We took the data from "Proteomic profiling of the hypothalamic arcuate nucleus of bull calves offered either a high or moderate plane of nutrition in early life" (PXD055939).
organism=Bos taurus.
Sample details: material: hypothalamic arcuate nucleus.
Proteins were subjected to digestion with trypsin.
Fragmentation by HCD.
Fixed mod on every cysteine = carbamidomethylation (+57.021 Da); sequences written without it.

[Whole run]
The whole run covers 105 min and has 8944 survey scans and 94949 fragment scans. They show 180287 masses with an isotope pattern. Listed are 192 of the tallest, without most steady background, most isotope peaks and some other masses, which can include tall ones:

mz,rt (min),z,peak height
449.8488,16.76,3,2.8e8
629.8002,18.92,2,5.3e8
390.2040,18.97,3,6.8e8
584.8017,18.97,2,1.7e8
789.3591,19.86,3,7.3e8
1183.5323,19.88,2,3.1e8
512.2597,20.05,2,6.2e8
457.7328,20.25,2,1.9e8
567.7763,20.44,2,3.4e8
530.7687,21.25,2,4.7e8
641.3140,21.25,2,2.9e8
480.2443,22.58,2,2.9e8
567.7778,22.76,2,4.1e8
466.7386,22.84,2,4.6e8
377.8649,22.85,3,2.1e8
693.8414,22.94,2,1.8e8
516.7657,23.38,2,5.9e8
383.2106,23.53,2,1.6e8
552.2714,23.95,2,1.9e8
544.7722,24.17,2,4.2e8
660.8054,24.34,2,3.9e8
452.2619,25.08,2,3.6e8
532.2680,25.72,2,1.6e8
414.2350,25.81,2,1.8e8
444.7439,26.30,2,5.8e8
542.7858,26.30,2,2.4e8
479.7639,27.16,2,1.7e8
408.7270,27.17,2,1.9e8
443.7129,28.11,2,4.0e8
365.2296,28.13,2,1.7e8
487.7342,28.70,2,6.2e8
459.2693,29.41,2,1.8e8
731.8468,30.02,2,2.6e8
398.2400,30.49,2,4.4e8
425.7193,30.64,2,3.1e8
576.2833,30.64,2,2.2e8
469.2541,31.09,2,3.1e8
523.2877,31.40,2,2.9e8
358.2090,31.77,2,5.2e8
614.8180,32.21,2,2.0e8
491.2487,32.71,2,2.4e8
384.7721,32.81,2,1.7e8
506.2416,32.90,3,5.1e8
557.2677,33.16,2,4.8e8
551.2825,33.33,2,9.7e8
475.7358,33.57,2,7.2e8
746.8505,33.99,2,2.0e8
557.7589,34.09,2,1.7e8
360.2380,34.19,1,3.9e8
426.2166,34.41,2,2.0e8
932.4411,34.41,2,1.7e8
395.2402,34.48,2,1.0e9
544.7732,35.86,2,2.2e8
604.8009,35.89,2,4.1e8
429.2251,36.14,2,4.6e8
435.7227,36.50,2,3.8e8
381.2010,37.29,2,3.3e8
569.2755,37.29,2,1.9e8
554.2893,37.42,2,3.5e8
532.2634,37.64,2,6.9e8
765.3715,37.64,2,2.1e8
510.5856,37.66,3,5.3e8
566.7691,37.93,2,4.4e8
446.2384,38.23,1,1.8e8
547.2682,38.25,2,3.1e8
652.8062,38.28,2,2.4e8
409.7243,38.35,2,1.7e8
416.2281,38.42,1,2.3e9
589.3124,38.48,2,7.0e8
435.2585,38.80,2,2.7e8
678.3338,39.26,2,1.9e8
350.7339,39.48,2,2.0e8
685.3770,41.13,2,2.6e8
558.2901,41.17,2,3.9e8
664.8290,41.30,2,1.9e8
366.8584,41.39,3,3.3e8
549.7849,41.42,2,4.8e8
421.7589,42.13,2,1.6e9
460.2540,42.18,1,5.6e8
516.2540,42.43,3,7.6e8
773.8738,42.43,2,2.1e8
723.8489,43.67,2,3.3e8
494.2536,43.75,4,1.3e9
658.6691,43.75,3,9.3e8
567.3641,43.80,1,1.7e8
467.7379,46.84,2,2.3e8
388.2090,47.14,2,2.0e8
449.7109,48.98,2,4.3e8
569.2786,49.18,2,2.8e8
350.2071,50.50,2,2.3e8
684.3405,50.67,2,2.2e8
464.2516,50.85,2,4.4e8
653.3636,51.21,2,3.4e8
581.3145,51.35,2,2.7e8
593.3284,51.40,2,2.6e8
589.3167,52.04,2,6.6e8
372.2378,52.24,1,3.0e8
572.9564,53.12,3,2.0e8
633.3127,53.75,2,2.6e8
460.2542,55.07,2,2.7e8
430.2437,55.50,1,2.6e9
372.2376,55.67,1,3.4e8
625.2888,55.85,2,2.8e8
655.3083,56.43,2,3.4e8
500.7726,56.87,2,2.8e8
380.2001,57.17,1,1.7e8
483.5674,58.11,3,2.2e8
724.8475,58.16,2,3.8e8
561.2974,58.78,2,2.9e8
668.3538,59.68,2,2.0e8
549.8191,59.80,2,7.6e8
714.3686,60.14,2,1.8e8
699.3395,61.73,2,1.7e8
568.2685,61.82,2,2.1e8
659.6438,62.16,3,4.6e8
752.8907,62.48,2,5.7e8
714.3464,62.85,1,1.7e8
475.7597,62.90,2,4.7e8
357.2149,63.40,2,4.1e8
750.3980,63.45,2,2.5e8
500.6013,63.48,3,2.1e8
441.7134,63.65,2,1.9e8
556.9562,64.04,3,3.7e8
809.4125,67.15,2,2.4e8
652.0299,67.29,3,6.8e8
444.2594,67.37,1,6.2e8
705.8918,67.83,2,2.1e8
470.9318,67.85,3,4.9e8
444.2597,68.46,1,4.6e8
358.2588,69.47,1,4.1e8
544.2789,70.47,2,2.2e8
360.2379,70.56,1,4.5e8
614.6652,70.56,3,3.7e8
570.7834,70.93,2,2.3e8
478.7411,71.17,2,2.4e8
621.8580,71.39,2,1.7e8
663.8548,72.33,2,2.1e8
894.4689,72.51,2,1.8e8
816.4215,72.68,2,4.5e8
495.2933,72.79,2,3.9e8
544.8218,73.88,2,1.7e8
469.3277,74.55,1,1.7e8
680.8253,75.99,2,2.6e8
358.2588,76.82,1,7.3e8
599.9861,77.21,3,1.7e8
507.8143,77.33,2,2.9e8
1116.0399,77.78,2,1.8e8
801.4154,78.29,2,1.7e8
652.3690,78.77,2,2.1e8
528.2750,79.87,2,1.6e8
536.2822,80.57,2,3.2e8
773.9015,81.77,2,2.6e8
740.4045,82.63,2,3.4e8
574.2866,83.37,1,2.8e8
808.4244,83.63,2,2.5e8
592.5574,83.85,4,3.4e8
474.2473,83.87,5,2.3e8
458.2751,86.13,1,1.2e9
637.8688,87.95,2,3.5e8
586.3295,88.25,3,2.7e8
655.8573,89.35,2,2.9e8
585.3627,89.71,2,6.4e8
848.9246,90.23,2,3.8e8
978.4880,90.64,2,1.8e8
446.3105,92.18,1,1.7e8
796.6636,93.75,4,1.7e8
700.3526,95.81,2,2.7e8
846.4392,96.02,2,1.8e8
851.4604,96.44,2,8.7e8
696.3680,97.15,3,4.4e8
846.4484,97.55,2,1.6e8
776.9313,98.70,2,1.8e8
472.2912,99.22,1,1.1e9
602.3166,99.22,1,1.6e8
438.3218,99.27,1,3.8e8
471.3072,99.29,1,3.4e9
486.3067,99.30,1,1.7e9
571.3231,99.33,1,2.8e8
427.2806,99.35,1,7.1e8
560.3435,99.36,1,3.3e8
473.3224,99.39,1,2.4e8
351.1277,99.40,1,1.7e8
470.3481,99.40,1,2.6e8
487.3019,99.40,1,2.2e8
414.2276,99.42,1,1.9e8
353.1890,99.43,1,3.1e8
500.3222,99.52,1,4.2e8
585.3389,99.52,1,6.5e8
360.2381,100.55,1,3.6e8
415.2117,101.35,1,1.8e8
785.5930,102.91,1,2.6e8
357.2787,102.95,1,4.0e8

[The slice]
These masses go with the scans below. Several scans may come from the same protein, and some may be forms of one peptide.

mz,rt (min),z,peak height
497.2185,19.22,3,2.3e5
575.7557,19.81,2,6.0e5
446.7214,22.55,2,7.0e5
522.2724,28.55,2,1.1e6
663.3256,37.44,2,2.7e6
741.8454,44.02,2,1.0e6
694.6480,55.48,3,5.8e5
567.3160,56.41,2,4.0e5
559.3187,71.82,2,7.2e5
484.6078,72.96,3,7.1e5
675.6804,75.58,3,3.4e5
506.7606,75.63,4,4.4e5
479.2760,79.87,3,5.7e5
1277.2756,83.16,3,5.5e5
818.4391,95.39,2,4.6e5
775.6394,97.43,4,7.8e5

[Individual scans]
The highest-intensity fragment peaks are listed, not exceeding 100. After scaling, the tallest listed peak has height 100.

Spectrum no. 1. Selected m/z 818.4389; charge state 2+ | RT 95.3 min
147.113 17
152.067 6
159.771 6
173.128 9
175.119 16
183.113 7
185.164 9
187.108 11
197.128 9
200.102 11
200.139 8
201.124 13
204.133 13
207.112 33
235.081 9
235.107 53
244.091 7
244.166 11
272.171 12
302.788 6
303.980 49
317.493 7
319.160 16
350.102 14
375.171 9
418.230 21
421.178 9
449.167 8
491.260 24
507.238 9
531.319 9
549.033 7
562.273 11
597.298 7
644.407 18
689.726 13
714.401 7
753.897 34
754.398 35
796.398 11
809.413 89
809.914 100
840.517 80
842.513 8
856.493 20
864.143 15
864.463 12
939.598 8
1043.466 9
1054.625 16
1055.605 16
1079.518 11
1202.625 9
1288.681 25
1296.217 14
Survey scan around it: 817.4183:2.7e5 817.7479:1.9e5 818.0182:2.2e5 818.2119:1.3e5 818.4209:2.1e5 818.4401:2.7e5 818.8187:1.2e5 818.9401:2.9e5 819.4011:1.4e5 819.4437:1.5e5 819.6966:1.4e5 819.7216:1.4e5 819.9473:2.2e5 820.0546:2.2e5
Ion assignments: 147.113 is y1 +K, 204.133 is y2 +G, 319.160 is y3 +N[+0.9840], 418.230 is y4 +V, 531.319 is y5 +I, 644.407 is y6 +L, 840.517 is y8 +PV, 939.598 is y9 +V, 1054.625 is y10 +D, 1288.681 is y12 +SM[+15.9949], 235.107 is b2 +SF, 187.108 is y2-NH3, 207.112 is a2, 809.914 is precursor-NH3++, 173.128 is IS-CO internal, 183.113 is IS-H2O internal, 197.128 is VP internal, 201.124 is IS internal, 350.102 is SM[+15.9949]D internal, 449.167 is SM[+15.9949]DV internal
Sequence: SFISM[+15.9949]DVPVLIVN[+0.9840]GK, 99%
Source protein: Adducin 3 (ADD3, A0A3Q1NDE1)

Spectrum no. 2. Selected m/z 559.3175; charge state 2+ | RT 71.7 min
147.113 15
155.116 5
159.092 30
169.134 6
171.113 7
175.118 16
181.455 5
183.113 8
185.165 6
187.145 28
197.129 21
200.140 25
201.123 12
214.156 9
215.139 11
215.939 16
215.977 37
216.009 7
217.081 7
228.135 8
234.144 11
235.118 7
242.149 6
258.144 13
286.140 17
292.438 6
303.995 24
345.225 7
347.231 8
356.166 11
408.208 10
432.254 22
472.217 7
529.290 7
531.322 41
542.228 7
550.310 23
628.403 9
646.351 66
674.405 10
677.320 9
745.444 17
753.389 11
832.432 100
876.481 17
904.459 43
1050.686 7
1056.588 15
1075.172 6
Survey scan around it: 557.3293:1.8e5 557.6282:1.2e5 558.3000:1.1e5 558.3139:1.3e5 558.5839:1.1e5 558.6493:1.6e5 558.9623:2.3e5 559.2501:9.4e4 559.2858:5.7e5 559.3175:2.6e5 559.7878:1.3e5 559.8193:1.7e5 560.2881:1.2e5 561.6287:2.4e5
Ion assignments: 147.113 is y1 +K, 234.144 is y2 +S, 347.231 is y3 +I, 674.405 is y6 +DLV, 745.444 is y7 +A, 876.481 is y8 +M, 242.149 is b2 +QL, 356.166 is b3-NH3, 542.228 is b5-NH3, 753.389 is b7-H2O, 214.156 is a2, 550.310 is precursor-H2O++
Sequence: QLMADLVISK, 99%
Source protein: Synapsin III (SYN3, A0A3Q1M8V8)
Probably mixed in: DGIWDVSVAR/2 at m/z 559.29, with 175.118 is y1, 286.140 is b3, 345.225 is y3, 432.254 is y4, 472.217 is b4, 531.322 is y5, 646.351 is y6, 832.432 is y7

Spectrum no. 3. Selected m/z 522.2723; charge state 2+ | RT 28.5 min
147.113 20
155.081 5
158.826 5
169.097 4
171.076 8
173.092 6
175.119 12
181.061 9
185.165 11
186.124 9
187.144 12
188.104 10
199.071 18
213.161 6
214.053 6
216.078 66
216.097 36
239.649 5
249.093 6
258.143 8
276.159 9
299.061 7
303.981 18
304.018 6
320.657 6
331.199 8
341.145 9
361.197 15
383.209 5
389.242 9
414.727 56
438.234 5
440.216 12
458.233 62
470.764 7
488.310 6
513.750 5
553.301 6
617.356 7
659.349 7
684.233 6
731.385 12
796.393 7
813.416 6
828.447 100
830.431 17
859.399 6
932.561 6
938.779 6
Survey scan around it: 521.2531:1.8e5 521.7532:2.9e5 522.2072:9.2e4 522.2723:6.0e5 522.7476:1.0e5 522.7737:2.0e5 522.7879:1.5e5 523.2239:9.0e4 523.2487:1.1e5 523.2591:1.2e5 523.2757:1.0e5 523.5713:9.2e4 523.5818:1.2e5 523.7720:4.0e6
Ion assignments: 147.113 is y1 +K, 276.159 is y2 +E, 389.242 is y3 +L, 488.310 is y4 +V, 617.356 is y5 +E, 731.385 is y6 +N, 828.447 is y7 +P, 414.727 is y7++, 216.097 is b2 +TN, 258.143 is y2-H2O, 199.071 is b2-NH3, 188.104 is a2, 513.750 is precursor-NH3++, 185.165 is VL-CO internal, 213.161 is VL internal, 341.145 is PNE internal, 440.216 is PNEV internal, 553.301 is PNEVL internal
Sequence: TNPNEVLEK, 99%
Source protein: Adducin 3 (ADD3, A0A3Q1NDE1)

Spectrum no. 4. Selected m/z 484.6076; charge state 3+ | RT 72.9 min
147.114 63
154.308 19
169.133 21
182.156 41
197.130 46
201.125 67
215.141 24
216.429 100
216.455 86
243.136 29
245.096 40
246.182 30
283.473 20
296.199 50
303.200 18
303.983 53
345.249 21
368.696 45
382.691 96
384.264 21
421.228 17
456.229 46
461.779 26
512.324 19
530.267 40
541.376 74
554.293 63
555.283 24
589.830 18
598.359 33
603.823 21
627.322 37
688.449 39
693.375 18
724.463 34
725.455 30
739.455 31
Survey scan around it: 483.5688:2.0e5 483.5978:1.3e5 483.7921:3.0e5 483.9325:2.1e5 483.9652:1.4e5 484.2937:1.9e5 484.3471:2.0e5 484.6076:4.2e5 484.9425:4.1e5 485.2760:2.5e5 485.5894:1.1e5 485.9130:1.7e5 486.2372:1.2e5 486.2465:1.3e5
Ion assignments: 147.114 is y1 +K, 246.182 is y2 +V, 345.249 is y3 +V, 541.376 is y5 +PV, 688.449 is y6 +F, 461.779 is y8++ +PH, 245.096 is b2 +PM[+15.9949], 530.267 is b5 +LTA, 627.322 is b6 +P, 382.691 is b7++ +H, 456.229 is b8++ +F, 554.293 is b10++ +PV, 603.823 is b11++ +V, 169.133 is PV-CO internal, 197.130 is PV internal, 215.141 is LT internal, 296.199 is PVV internal
Sequence: PM[+15.9949]LTAPHFPVVVK, 80%; or P[+15.9949]MLTAPHFPVVVK, 15%
The site of the modification is ambiguous.
Source protein: Synapsin III (SYN3, A0A3Q1M8V8)

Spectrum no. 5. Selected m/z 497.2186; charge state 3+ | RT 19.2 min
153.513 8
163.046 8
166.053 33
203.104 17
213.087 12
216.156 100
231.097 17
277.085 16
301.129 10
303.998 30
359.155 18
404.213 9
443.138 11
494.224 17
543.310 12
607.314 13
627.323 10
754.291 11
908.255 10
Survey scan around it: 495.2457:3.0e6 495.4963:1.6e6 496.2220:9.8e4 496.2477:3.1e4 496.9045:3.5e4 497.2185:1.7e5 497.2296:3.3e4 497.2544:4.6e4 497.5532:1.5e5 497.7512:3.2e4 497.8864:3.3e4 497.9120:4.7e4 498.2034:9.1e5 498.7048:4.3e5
Ion assignments: 494.224 is y4, 607.314 is y5 +L, 754.291 is b6, 543.310 is y5-CH4SO
Sequence: CQHAQEELAEM[+15.9949]K, 90%
Source protein: Retinoic acid induced 14 (RAI14, F1N0H4)

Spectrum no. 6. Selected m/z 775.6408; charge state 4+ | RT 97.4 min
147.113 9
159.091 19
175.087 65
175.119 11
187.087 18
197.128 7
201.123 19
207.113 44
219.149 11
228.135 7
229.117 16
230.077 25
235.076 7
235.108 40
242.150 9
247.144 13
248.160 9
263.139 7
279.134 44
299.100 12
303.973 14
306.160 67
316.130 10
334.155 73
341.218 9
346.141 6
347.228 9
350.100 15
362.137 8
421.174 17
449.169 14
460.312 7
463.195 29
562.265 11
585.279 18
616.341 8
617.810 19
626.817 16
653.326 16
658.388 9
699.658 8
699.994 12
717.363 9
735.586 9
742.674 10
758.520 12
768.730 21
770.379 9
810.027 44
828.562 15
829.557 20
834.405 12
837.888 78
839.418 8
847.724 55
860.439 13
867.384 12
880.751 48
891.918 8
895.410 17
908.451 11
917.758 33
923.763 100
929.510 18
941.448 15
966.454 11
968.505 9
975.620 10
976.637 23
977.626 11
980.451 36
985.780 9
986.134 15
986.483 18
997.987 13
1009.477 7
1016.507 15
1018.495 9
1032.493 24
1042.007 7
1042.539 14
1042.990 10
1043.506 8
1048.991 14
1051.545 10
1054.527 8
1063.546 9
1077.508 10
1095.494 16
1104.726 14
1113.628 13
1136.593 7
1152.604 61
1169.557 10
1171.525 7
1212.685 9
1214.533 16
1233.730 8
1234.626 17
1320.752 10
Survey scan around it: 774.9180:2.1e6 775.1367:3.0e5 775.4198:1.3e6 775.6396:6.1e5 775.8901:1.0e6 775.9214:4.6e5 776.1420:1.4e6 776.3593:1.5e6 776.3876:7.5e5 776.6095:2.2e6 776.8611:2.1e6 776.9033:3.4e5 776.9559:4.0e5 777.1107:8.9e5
Ion assignments: 175.119 is y1 +R, 616.341 is y5, 1016.507 is y9, 626.817 is y11++ +VH, 834.405 is y15++, 891.918 is y16++ +N[+0.9840], 941.448 is y17++ +V, 997.987 is y18++ +I, 1054.527 is y19++ +L, 1152.604 is y21++ +PV, 768.730 is y21+++, 235.108 is b2 +SF, 1042.539 is b19++, 1234.626 is y11-H2O, 617.810 is y11-H2O++, 207.113 is a2
Sequence: SFISM[+15.9949]DVPVLIVN[+0.9840]GKDDVHGVEDELAQR, 85%
Source protein: Adducin 3 (ADD3, A0A3Q1NDE1)

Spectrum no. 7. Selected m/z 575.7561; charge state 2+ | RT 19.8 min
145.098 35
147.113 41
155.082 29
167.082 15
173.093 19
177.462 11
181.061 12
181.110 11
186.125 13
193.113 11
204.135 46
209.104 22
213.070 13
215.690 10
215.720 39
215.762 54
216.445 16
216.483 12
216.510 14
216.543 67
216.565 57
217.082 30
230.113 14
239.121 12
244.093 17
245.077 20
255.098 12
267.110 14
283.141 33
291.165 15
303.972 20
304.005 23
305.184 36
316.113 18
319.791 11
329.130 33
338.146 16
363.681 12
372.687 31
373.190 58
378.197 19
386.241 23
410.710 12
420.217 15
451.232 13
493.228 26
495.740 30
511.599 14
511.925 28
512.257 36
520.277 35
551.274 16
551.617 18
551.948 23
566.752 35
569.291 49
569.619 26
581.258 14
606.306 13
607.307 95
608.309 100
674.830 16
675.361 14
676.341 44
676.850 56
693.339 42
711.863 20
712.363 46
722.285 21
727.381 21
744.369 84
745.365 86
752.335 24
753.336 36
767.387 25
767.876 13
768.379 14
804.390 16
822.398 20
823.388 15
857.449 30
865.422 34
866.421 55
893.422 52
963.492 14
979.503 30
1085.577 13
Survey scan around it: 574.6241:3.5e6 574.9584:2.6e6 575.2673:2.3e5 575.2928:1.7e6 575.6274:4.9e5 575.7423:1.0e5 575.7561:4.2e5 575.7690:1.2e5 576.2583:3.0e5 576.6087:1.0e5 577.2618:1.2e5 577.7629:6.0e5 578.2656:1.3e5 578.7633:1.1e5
Ion assignments: 147.113 is y1 +K, 204.135 is y2 +G, 291.165 is y3 +S, 378.197 is y4 +S, 493.228 is y5 +D, 606.306 is y6 +I, 693.339 is y7 +S, 822.398 is y8 +E, 893.422 is y9 +A, 495.740 is y10++ +P, 329.130 is b3 +CPA, 186.125 is y2-H2O, 566.752 is precursor-H2O++
Sequence: CPAESIDSSGK, 99%
Source protein: Retinoic acid induced 14 (RAI14, F1N0H4)
Probably mixed in: ATQAHENIIHSSGATGK/3 at m/z 574.62, with 173.093 is b2, 305.184 is y3, 520.277 is y6, 607.307 is y7, 744.369 is y8, 752.335 is b7, 857.449 is y9, 865.422 is b8

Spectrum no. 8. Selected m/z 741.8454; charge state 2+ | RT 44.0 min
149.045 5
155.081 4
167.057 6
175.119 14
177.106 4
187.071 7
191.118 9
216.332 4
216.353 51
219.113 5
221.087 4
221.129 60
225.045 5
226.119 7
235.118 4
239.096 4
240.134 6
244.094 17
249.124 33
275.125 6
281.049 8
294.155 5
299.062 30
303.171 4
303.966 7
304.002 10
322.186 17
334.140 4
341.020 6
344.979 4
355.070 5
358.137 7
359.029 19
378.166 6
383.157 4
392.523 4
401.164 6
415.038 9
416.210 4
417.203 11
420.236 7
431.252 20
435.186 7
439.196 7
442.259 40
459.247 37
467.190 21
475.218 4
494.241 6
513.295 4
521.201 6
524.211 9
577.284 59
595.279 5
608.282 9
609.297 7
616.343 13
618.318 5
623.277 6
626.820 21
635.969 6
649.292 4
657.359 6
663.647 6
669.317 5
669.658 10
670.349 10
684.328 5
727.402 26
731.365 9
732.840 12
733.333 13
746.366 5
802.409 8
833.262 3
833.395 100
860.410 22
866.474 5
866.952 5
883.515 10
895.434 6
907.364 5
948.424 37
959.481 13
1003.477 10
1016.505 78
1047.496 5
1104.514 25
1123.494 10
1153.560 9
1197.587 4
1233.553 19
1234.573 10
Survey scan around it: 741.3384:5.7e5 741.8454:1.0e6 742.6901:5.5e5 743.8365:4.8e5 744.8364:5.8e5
Relative to scan 6, this peptide measures about 1616.86 Da lighter. Recurring here: scan 6's y1, y5, y9 and y11++.
Ion assignments: 175.119 is y1 +R, 616.343 is y5, 731.365 is y6 +D, 860.410 is y7 +E, 959.481 is y8 +V, 1016.505 is y9 +G, 1153.560 is y10 +H, 577.284 is y10++, 626.820 is y11++ +V, 684.328 is y12++ +D, 467.190 is b4, 524.211 is b5 +G, 623.277 is b6 +V, 439.196 is a4, 732.840 is precursor-H2O++, 733.333 is precursor-NH3++, 294.155 is VHG internal, 401.164 is GVED internal
Sequence: DDVHGVEDELAQR, 99%
Source protein: Adducin 3 (ADD3, A0A3Q1NDE1)

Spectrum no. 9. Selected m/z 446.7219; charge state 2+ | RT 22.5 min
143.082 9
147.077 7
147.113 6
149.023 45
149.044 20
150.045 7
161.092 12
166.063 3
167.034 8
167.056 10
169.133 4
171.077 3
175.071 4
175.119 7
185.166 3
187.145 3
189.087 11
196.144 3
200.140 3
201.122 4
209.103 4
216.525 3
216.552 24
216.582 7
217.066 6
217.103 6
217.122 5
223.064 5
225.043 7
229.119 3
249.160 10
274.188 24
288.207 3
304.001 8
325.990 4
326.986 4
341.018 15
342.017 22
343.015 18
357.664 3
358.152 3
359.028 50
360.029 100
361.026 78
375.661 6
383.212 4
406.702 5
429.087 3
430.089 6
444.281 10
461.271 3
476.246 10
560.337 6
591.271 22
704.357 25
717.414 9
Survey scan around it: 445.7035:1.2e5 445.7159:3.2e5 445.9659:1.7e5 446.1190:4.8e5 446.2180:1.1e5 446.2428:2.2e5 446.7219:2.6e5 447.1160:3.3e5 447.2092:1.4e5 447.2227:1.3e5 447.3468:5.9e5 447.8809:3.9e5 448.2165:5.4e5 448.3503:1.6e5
Ion assignments: 175.119 is y1 +R, 274.188 is y2 +V, 476.246 is y4 +SD, 591.271 is y5 +D, 704.357 is y6 +L, 189.087 is b2 +ST, 171.077 is b2-H2O, 161.092 is a2
Sequence: STLDSDVR, 99%
Source protein: Retinoic acid induced 14 (RAI14, F1N0H4)

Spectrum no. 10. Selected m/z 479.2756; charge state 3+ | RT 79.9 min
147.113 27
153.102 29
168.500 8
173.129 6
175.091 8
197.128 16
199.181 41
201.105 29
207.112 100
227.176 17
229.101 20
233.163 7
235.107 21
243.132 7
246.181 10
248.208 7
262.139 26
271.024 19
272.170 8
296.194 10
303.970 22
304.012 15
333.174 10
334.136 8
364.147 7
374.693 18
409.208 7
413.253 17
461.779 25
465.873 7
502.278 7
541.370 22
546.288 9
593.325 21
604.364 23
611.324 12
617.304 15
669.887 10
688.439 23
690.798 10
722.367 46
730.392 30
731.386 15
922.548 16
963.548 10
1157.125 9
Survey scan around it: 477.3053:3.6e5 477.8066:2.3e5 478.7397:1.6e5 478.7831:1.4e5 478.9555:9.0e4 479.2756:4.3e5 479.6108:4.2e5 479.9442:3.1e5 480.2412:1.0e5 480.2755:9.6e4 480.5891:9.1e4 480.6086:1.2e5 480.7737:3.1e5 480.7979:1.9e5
Ion assignments: 147.113 is y1 +K, 246.181 is y2 +V, 173.129 is y3++ +V, 541.370 is y5 +PV, 688.439 is y6 +F, 413.253 is y7++ +H, 922.548 is y8 +P, 461.779 is y8++, 604.364 is y11++ +LTA, 669.887 is y12++ +M, 229.101 is b2 +PM, 611.324 is b6, 374.693 is b7++ +H, 546.288 is b10++ +FPV, 201.105 is a2, 296.194 is PVV internal
Sequence: PMLTAPHFPVVVK, 99%
Source protein: Synapsin III (SYN3, A0A3Q1M8V8)

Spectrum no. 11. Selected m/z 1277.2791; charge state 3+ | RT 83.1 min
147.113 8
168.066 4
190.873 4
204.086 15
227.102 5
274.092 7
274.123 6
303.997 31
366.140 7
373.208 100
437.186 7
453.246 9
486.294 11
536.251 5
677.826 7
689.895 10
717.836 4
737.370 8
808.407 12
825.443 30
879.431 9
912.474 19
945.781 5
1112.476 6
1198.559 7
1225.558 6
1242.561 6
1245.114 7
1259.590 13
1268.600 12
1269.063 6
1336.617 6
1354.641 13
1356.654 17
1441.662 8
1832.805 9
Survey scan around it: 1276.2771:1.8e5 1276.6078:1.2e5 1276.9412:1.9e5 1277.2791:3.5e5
Ion assignments: 147.113 is y1 +K, 373.208 is y3 +PE, 486.294 is y4 +I, 825.443 is y7 +PQN, 912.474 is y8 +S, 1356.654 is y12, 1354.641 is b12, 1441.662 is b13 +S, 808.407 is y7-NH3, 1336.617 is b12-H2O, 227.102 is PE internal, 453.246 is PQNI internal
Sequence: QQGLEDAEQELLSDDASSVSQIQSQTQSPQNIPEK isolated at M+2, 60%
Source protein: Adducin 3 (ADD3, A0A3Q1NDE1), if the peptide is right

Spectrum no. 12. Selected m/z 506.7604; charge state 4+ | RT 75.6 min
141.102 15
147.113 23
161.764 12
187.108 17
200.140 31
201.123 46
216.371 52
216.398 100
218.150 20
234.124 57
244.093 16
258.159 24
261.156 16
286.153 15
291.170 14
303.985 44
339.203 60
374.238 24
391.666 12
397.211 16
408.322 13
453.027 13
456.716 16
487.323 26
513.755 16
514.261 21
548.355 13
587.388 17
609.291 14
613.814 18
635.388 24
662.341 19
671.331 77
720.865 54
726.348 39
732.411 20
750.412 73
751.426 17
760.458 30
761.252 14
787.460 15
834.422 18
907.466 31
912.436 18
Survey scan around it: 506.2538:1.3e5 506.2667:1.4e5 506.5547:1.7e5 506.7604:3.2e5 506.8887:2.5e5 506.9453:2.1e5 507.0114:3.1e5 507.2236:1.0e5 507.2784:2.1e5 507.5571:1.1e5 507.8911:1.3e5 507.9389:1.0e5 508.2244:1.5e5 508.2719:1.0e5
Ion assignments: 147.113 is y1 +K, 397.211 is y3 +YS, 513.755 is y9++, 613.814 is y11++ +SL, 671.331 is y12++ +D, 720.865 is y13++ +V, 834.422 is y15++ +NL, 244.093 is b3 +GAD
Sequence: GADLNLVDSLGHNALHYSK, 90%
Source protein: Retinoic acid induced 14 (RAI14, F1N0H4)

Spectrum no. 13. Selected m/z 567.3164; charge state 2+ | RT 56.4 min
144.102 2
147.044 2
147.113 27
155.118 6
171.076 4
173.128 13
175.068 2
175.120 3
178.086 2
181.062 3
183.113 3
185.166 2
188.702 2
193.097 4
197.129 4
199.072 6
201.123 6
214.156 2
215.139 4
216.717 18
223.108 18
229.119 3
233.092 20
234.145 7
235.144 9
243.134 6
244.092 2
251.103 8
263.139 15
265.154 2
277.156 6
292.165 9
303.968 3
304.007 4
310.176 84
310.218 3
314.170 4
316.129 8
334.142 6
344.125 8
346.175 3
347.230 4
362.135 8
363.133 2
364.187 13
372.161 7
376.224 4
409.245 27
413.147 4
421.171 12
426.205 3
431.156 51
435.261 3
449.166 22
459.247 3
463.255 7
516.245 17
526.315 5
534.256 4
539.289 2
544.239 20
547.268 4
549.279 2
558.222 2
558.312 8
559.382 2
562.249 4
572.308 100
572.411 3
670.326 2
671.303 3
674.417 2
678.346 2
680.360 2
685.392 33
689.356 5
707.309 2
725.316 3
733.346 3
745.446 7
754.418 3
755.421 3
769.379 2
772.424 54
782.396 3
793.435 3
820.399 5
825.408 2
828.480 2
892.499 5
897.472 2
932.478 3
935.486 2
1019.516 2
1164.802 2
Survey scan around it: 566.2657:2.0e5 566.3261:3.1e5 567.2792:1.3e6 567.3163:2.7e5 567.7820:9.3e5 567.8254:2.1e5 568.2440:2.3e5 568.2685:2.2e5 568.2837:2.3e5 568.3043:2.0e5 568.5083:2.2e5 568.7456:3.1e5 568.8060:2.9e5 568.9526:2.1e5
Relative to scan 2, the neutral mass is about 16.00 Da heavier. Shared peaks include that scan's y1, y2, y3 and y7.
Ion assignments: 147.113 is y1 +K, 234.145 is y2 +S, 347.230 is y3 +I, 559.382 is y5 +LV, 745.446 is y7 +AD, 828.480 is y8-CH4SO, 372.161 is b3-NH3, 558.222 is b5-NH3, 670.326 is b6-H2O, 671.303 is b6-NH3, 214.156 is a2, 558.312 is precursor-H2O++
Sequence: QLM[+15.9949]ADLVISK, 90%
Source protein: Synapsin III (SYN3, A0A3Q1M8V8)

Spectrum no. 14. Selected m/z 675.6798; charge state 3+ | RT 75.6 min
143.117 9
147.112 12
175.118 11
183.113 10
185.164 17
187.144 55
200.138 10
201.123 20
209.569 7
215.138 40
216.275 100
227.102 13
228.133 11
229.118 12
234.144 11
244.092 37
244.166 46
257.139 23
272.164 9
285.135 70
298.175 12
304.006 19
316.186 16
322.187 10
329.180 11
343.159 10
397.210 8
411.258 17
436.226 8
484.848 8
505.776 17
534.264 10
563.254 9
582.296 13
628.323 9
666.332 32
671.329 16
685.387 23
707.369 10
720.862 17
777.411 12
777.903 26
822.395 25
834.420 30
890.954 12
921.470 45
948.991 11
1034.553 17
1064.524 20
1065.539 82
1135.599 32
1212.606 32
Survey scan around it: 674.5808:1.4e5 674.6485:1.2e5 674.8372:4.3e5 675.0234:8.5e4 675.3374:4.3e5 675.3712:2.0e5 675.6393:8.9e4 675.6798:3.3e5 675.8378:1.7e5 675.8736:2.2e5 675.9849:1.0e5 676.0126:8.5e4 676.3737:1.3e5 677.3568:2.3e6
Ion assignments: 147.112 is y1 +K, 234.144 is y2 +S, 397.210 is y3 +Y, 534.264 is y4 +H, 671.329 is y12++, 720.862 is y13++ +V, 777.411 is y14++ +L, 834.420 is y15++ +N, 244.092 is b3 +GAD
Sequence: GADLNLVDSLGHNALHYSK isolated at M+1, 90%
Source protein: Retinoic acid induced 14 (RAI14, F1N0H4)

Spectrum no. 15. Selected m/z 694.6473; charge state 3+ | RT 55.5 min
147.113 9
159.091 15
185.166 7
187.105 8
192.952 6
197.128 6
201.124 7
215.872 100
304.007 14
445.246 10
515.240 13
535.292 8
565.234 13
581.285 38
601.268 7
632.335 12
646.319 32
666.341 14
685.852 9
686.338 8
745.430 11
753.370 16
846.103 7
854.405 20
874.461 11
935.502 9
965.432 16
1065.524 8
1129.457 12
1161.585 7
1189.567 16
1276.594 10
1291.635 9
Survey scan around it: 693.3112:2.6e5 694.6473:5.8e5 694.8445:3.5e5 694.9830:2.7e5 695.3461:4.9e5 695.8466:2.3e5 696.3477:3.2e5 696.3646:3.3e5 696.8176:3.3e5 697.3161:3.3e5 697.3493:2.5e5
Ion assignments: 147.113 is y1 +K, 535.292 is y5, 666.341 is y6 +M, 753.370 is y7 +S, 854.405 is y8 +T, 1129.457 is b9, 565.234 is b9++, 201.124 is a2
Sequence: VENQHDYQDVTSMVAM[+15.9949]AK, 85%
Source protein: Synapsin III (SYN3, A0A3Q1M8V8)

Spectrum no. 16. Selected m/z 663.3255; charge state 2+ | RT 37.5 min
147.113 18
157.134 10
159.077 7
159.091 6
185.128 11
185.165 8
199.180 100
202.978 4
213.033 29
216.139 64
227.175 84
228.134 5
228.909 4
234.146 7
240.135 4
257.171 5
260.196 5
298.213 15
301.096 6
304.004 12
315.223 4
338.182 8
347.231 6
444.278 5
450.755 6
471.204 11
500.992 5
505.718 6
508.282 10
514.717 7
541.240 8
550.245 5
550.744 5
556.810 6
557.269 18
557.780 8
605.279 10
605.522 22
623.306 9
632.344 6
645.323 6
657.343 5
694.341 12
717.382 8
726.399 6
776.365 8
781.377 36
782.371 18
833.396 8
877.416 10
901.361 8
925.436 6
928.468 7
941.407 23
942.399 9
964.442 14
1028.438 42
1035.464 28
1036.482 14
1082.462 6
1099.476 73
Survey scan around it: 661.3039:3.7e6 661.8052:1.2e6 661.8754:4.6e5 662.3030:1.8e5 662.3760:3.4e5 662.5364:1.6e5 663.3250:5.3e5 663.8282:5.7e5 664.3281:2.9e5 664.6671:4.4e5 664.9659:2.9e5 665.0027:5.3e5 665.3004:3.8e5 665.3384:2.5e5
Ion assignments: 147.113 is y1 +K, 260.196 is y2 +I, 508.282 is y4 +M[+15.9949]T, 623.306 is y5 +D, 694.341 is y6 +A, 781.377 is y7 +S, 941.407 is y8 +C, 471.204 is y8++, 1028.438 is y9 +S, 514.717 is y9++, 1099.476 is y10 +A, 550.245 is y10++, 227.175 is b2 +LL, 298.213 is b3 +A, 444.278 is y4-CH4SO, 717.382 is y7-CH4SO, 964.442 is y9-CH4SO, 505.718 is y9-H2O++, 541.240 is y10-H2O++, 199.180 is a2, 157.134 is LA-CO internal, 159.077 is AS internal, 185.128 is LA internal, 550.744 is y10++ M+1
Sequence: LLASCSADM[+15.9949]TIK, 99%
Source protein: Platelet-activating factor acetylhydrolase IB subunit beta (PAFAH1B1, P43033)

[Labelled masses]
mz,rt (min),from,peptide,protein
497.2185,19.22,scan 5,CQHAQEELAEM[+15.9949]K,RAI14
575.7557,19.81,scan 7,CPAESIDSSGK,RAI14
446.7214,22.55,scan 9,STLDSDVR,RAI14
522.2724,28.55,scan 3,TNPNEVLEK,ADD3
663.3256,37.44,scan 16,LLASCSADM[+15.9949]TIK,PAFAH1B1
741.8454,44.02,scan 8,DDVHGVEDELAQR,ADD3
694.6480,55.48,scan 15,VENQHDYQDVTSMVAM[+15.9949]AK,SYN3
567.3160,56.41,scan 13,QLM[+15.9949]ADLVISK,SYN3
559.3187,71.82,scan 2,QLMADLVISK,SYN3
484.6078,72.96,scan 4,PM[+15.9949]LTAPHFPVVVK (site uncertain),SYN3
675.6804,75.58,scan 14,GADLNLVDSLGHNALHYSK isolated at M+1,RAI14
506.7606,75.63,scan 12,GADLNLVDSLGHNALHYSK,RAI14
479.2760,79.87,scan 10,PMLTAPHFPVVVK,SYN3
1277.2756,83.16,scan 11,QQGLEDAEQELLSDDASSVSQIQSQTQSPQNIPEK isolated at M+2 (uncertain),"ADD3, if the peptide is right"
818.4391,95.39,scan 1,SFISM[+15.9949]DVPVLIVN[+0.9840]GK,ADD3
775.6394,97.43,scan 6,SFISM[+15.9949]DVPVLIVN[+0.9840]GKDDVHGVEDELAQR,ADD3

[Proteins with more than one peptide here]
- Scans 1, 3, 6 and 8: 4 peptides of Adducin 3 (ADD3, A0A3Q1NDE1). These scans cover residues 496-504 and 618-645 of its 706 residues. Scan 11 may belong here too.
- Scans 2, 4, 10, 13 and 15: 3 peptides of Synapsin III (SYN3, A0A3Q1M8V8). These scans cover residues 295-307, 320-337 and 442-451 of its 638 residues.
- Scans 5, 7, 9, 12 and 14: 4 peptides of Retinoic acid induced 14 (RAI14, F1N0H4). These scans cover residues 154-164, 252-270, 468-475 and 901-912 of its 1025 residues.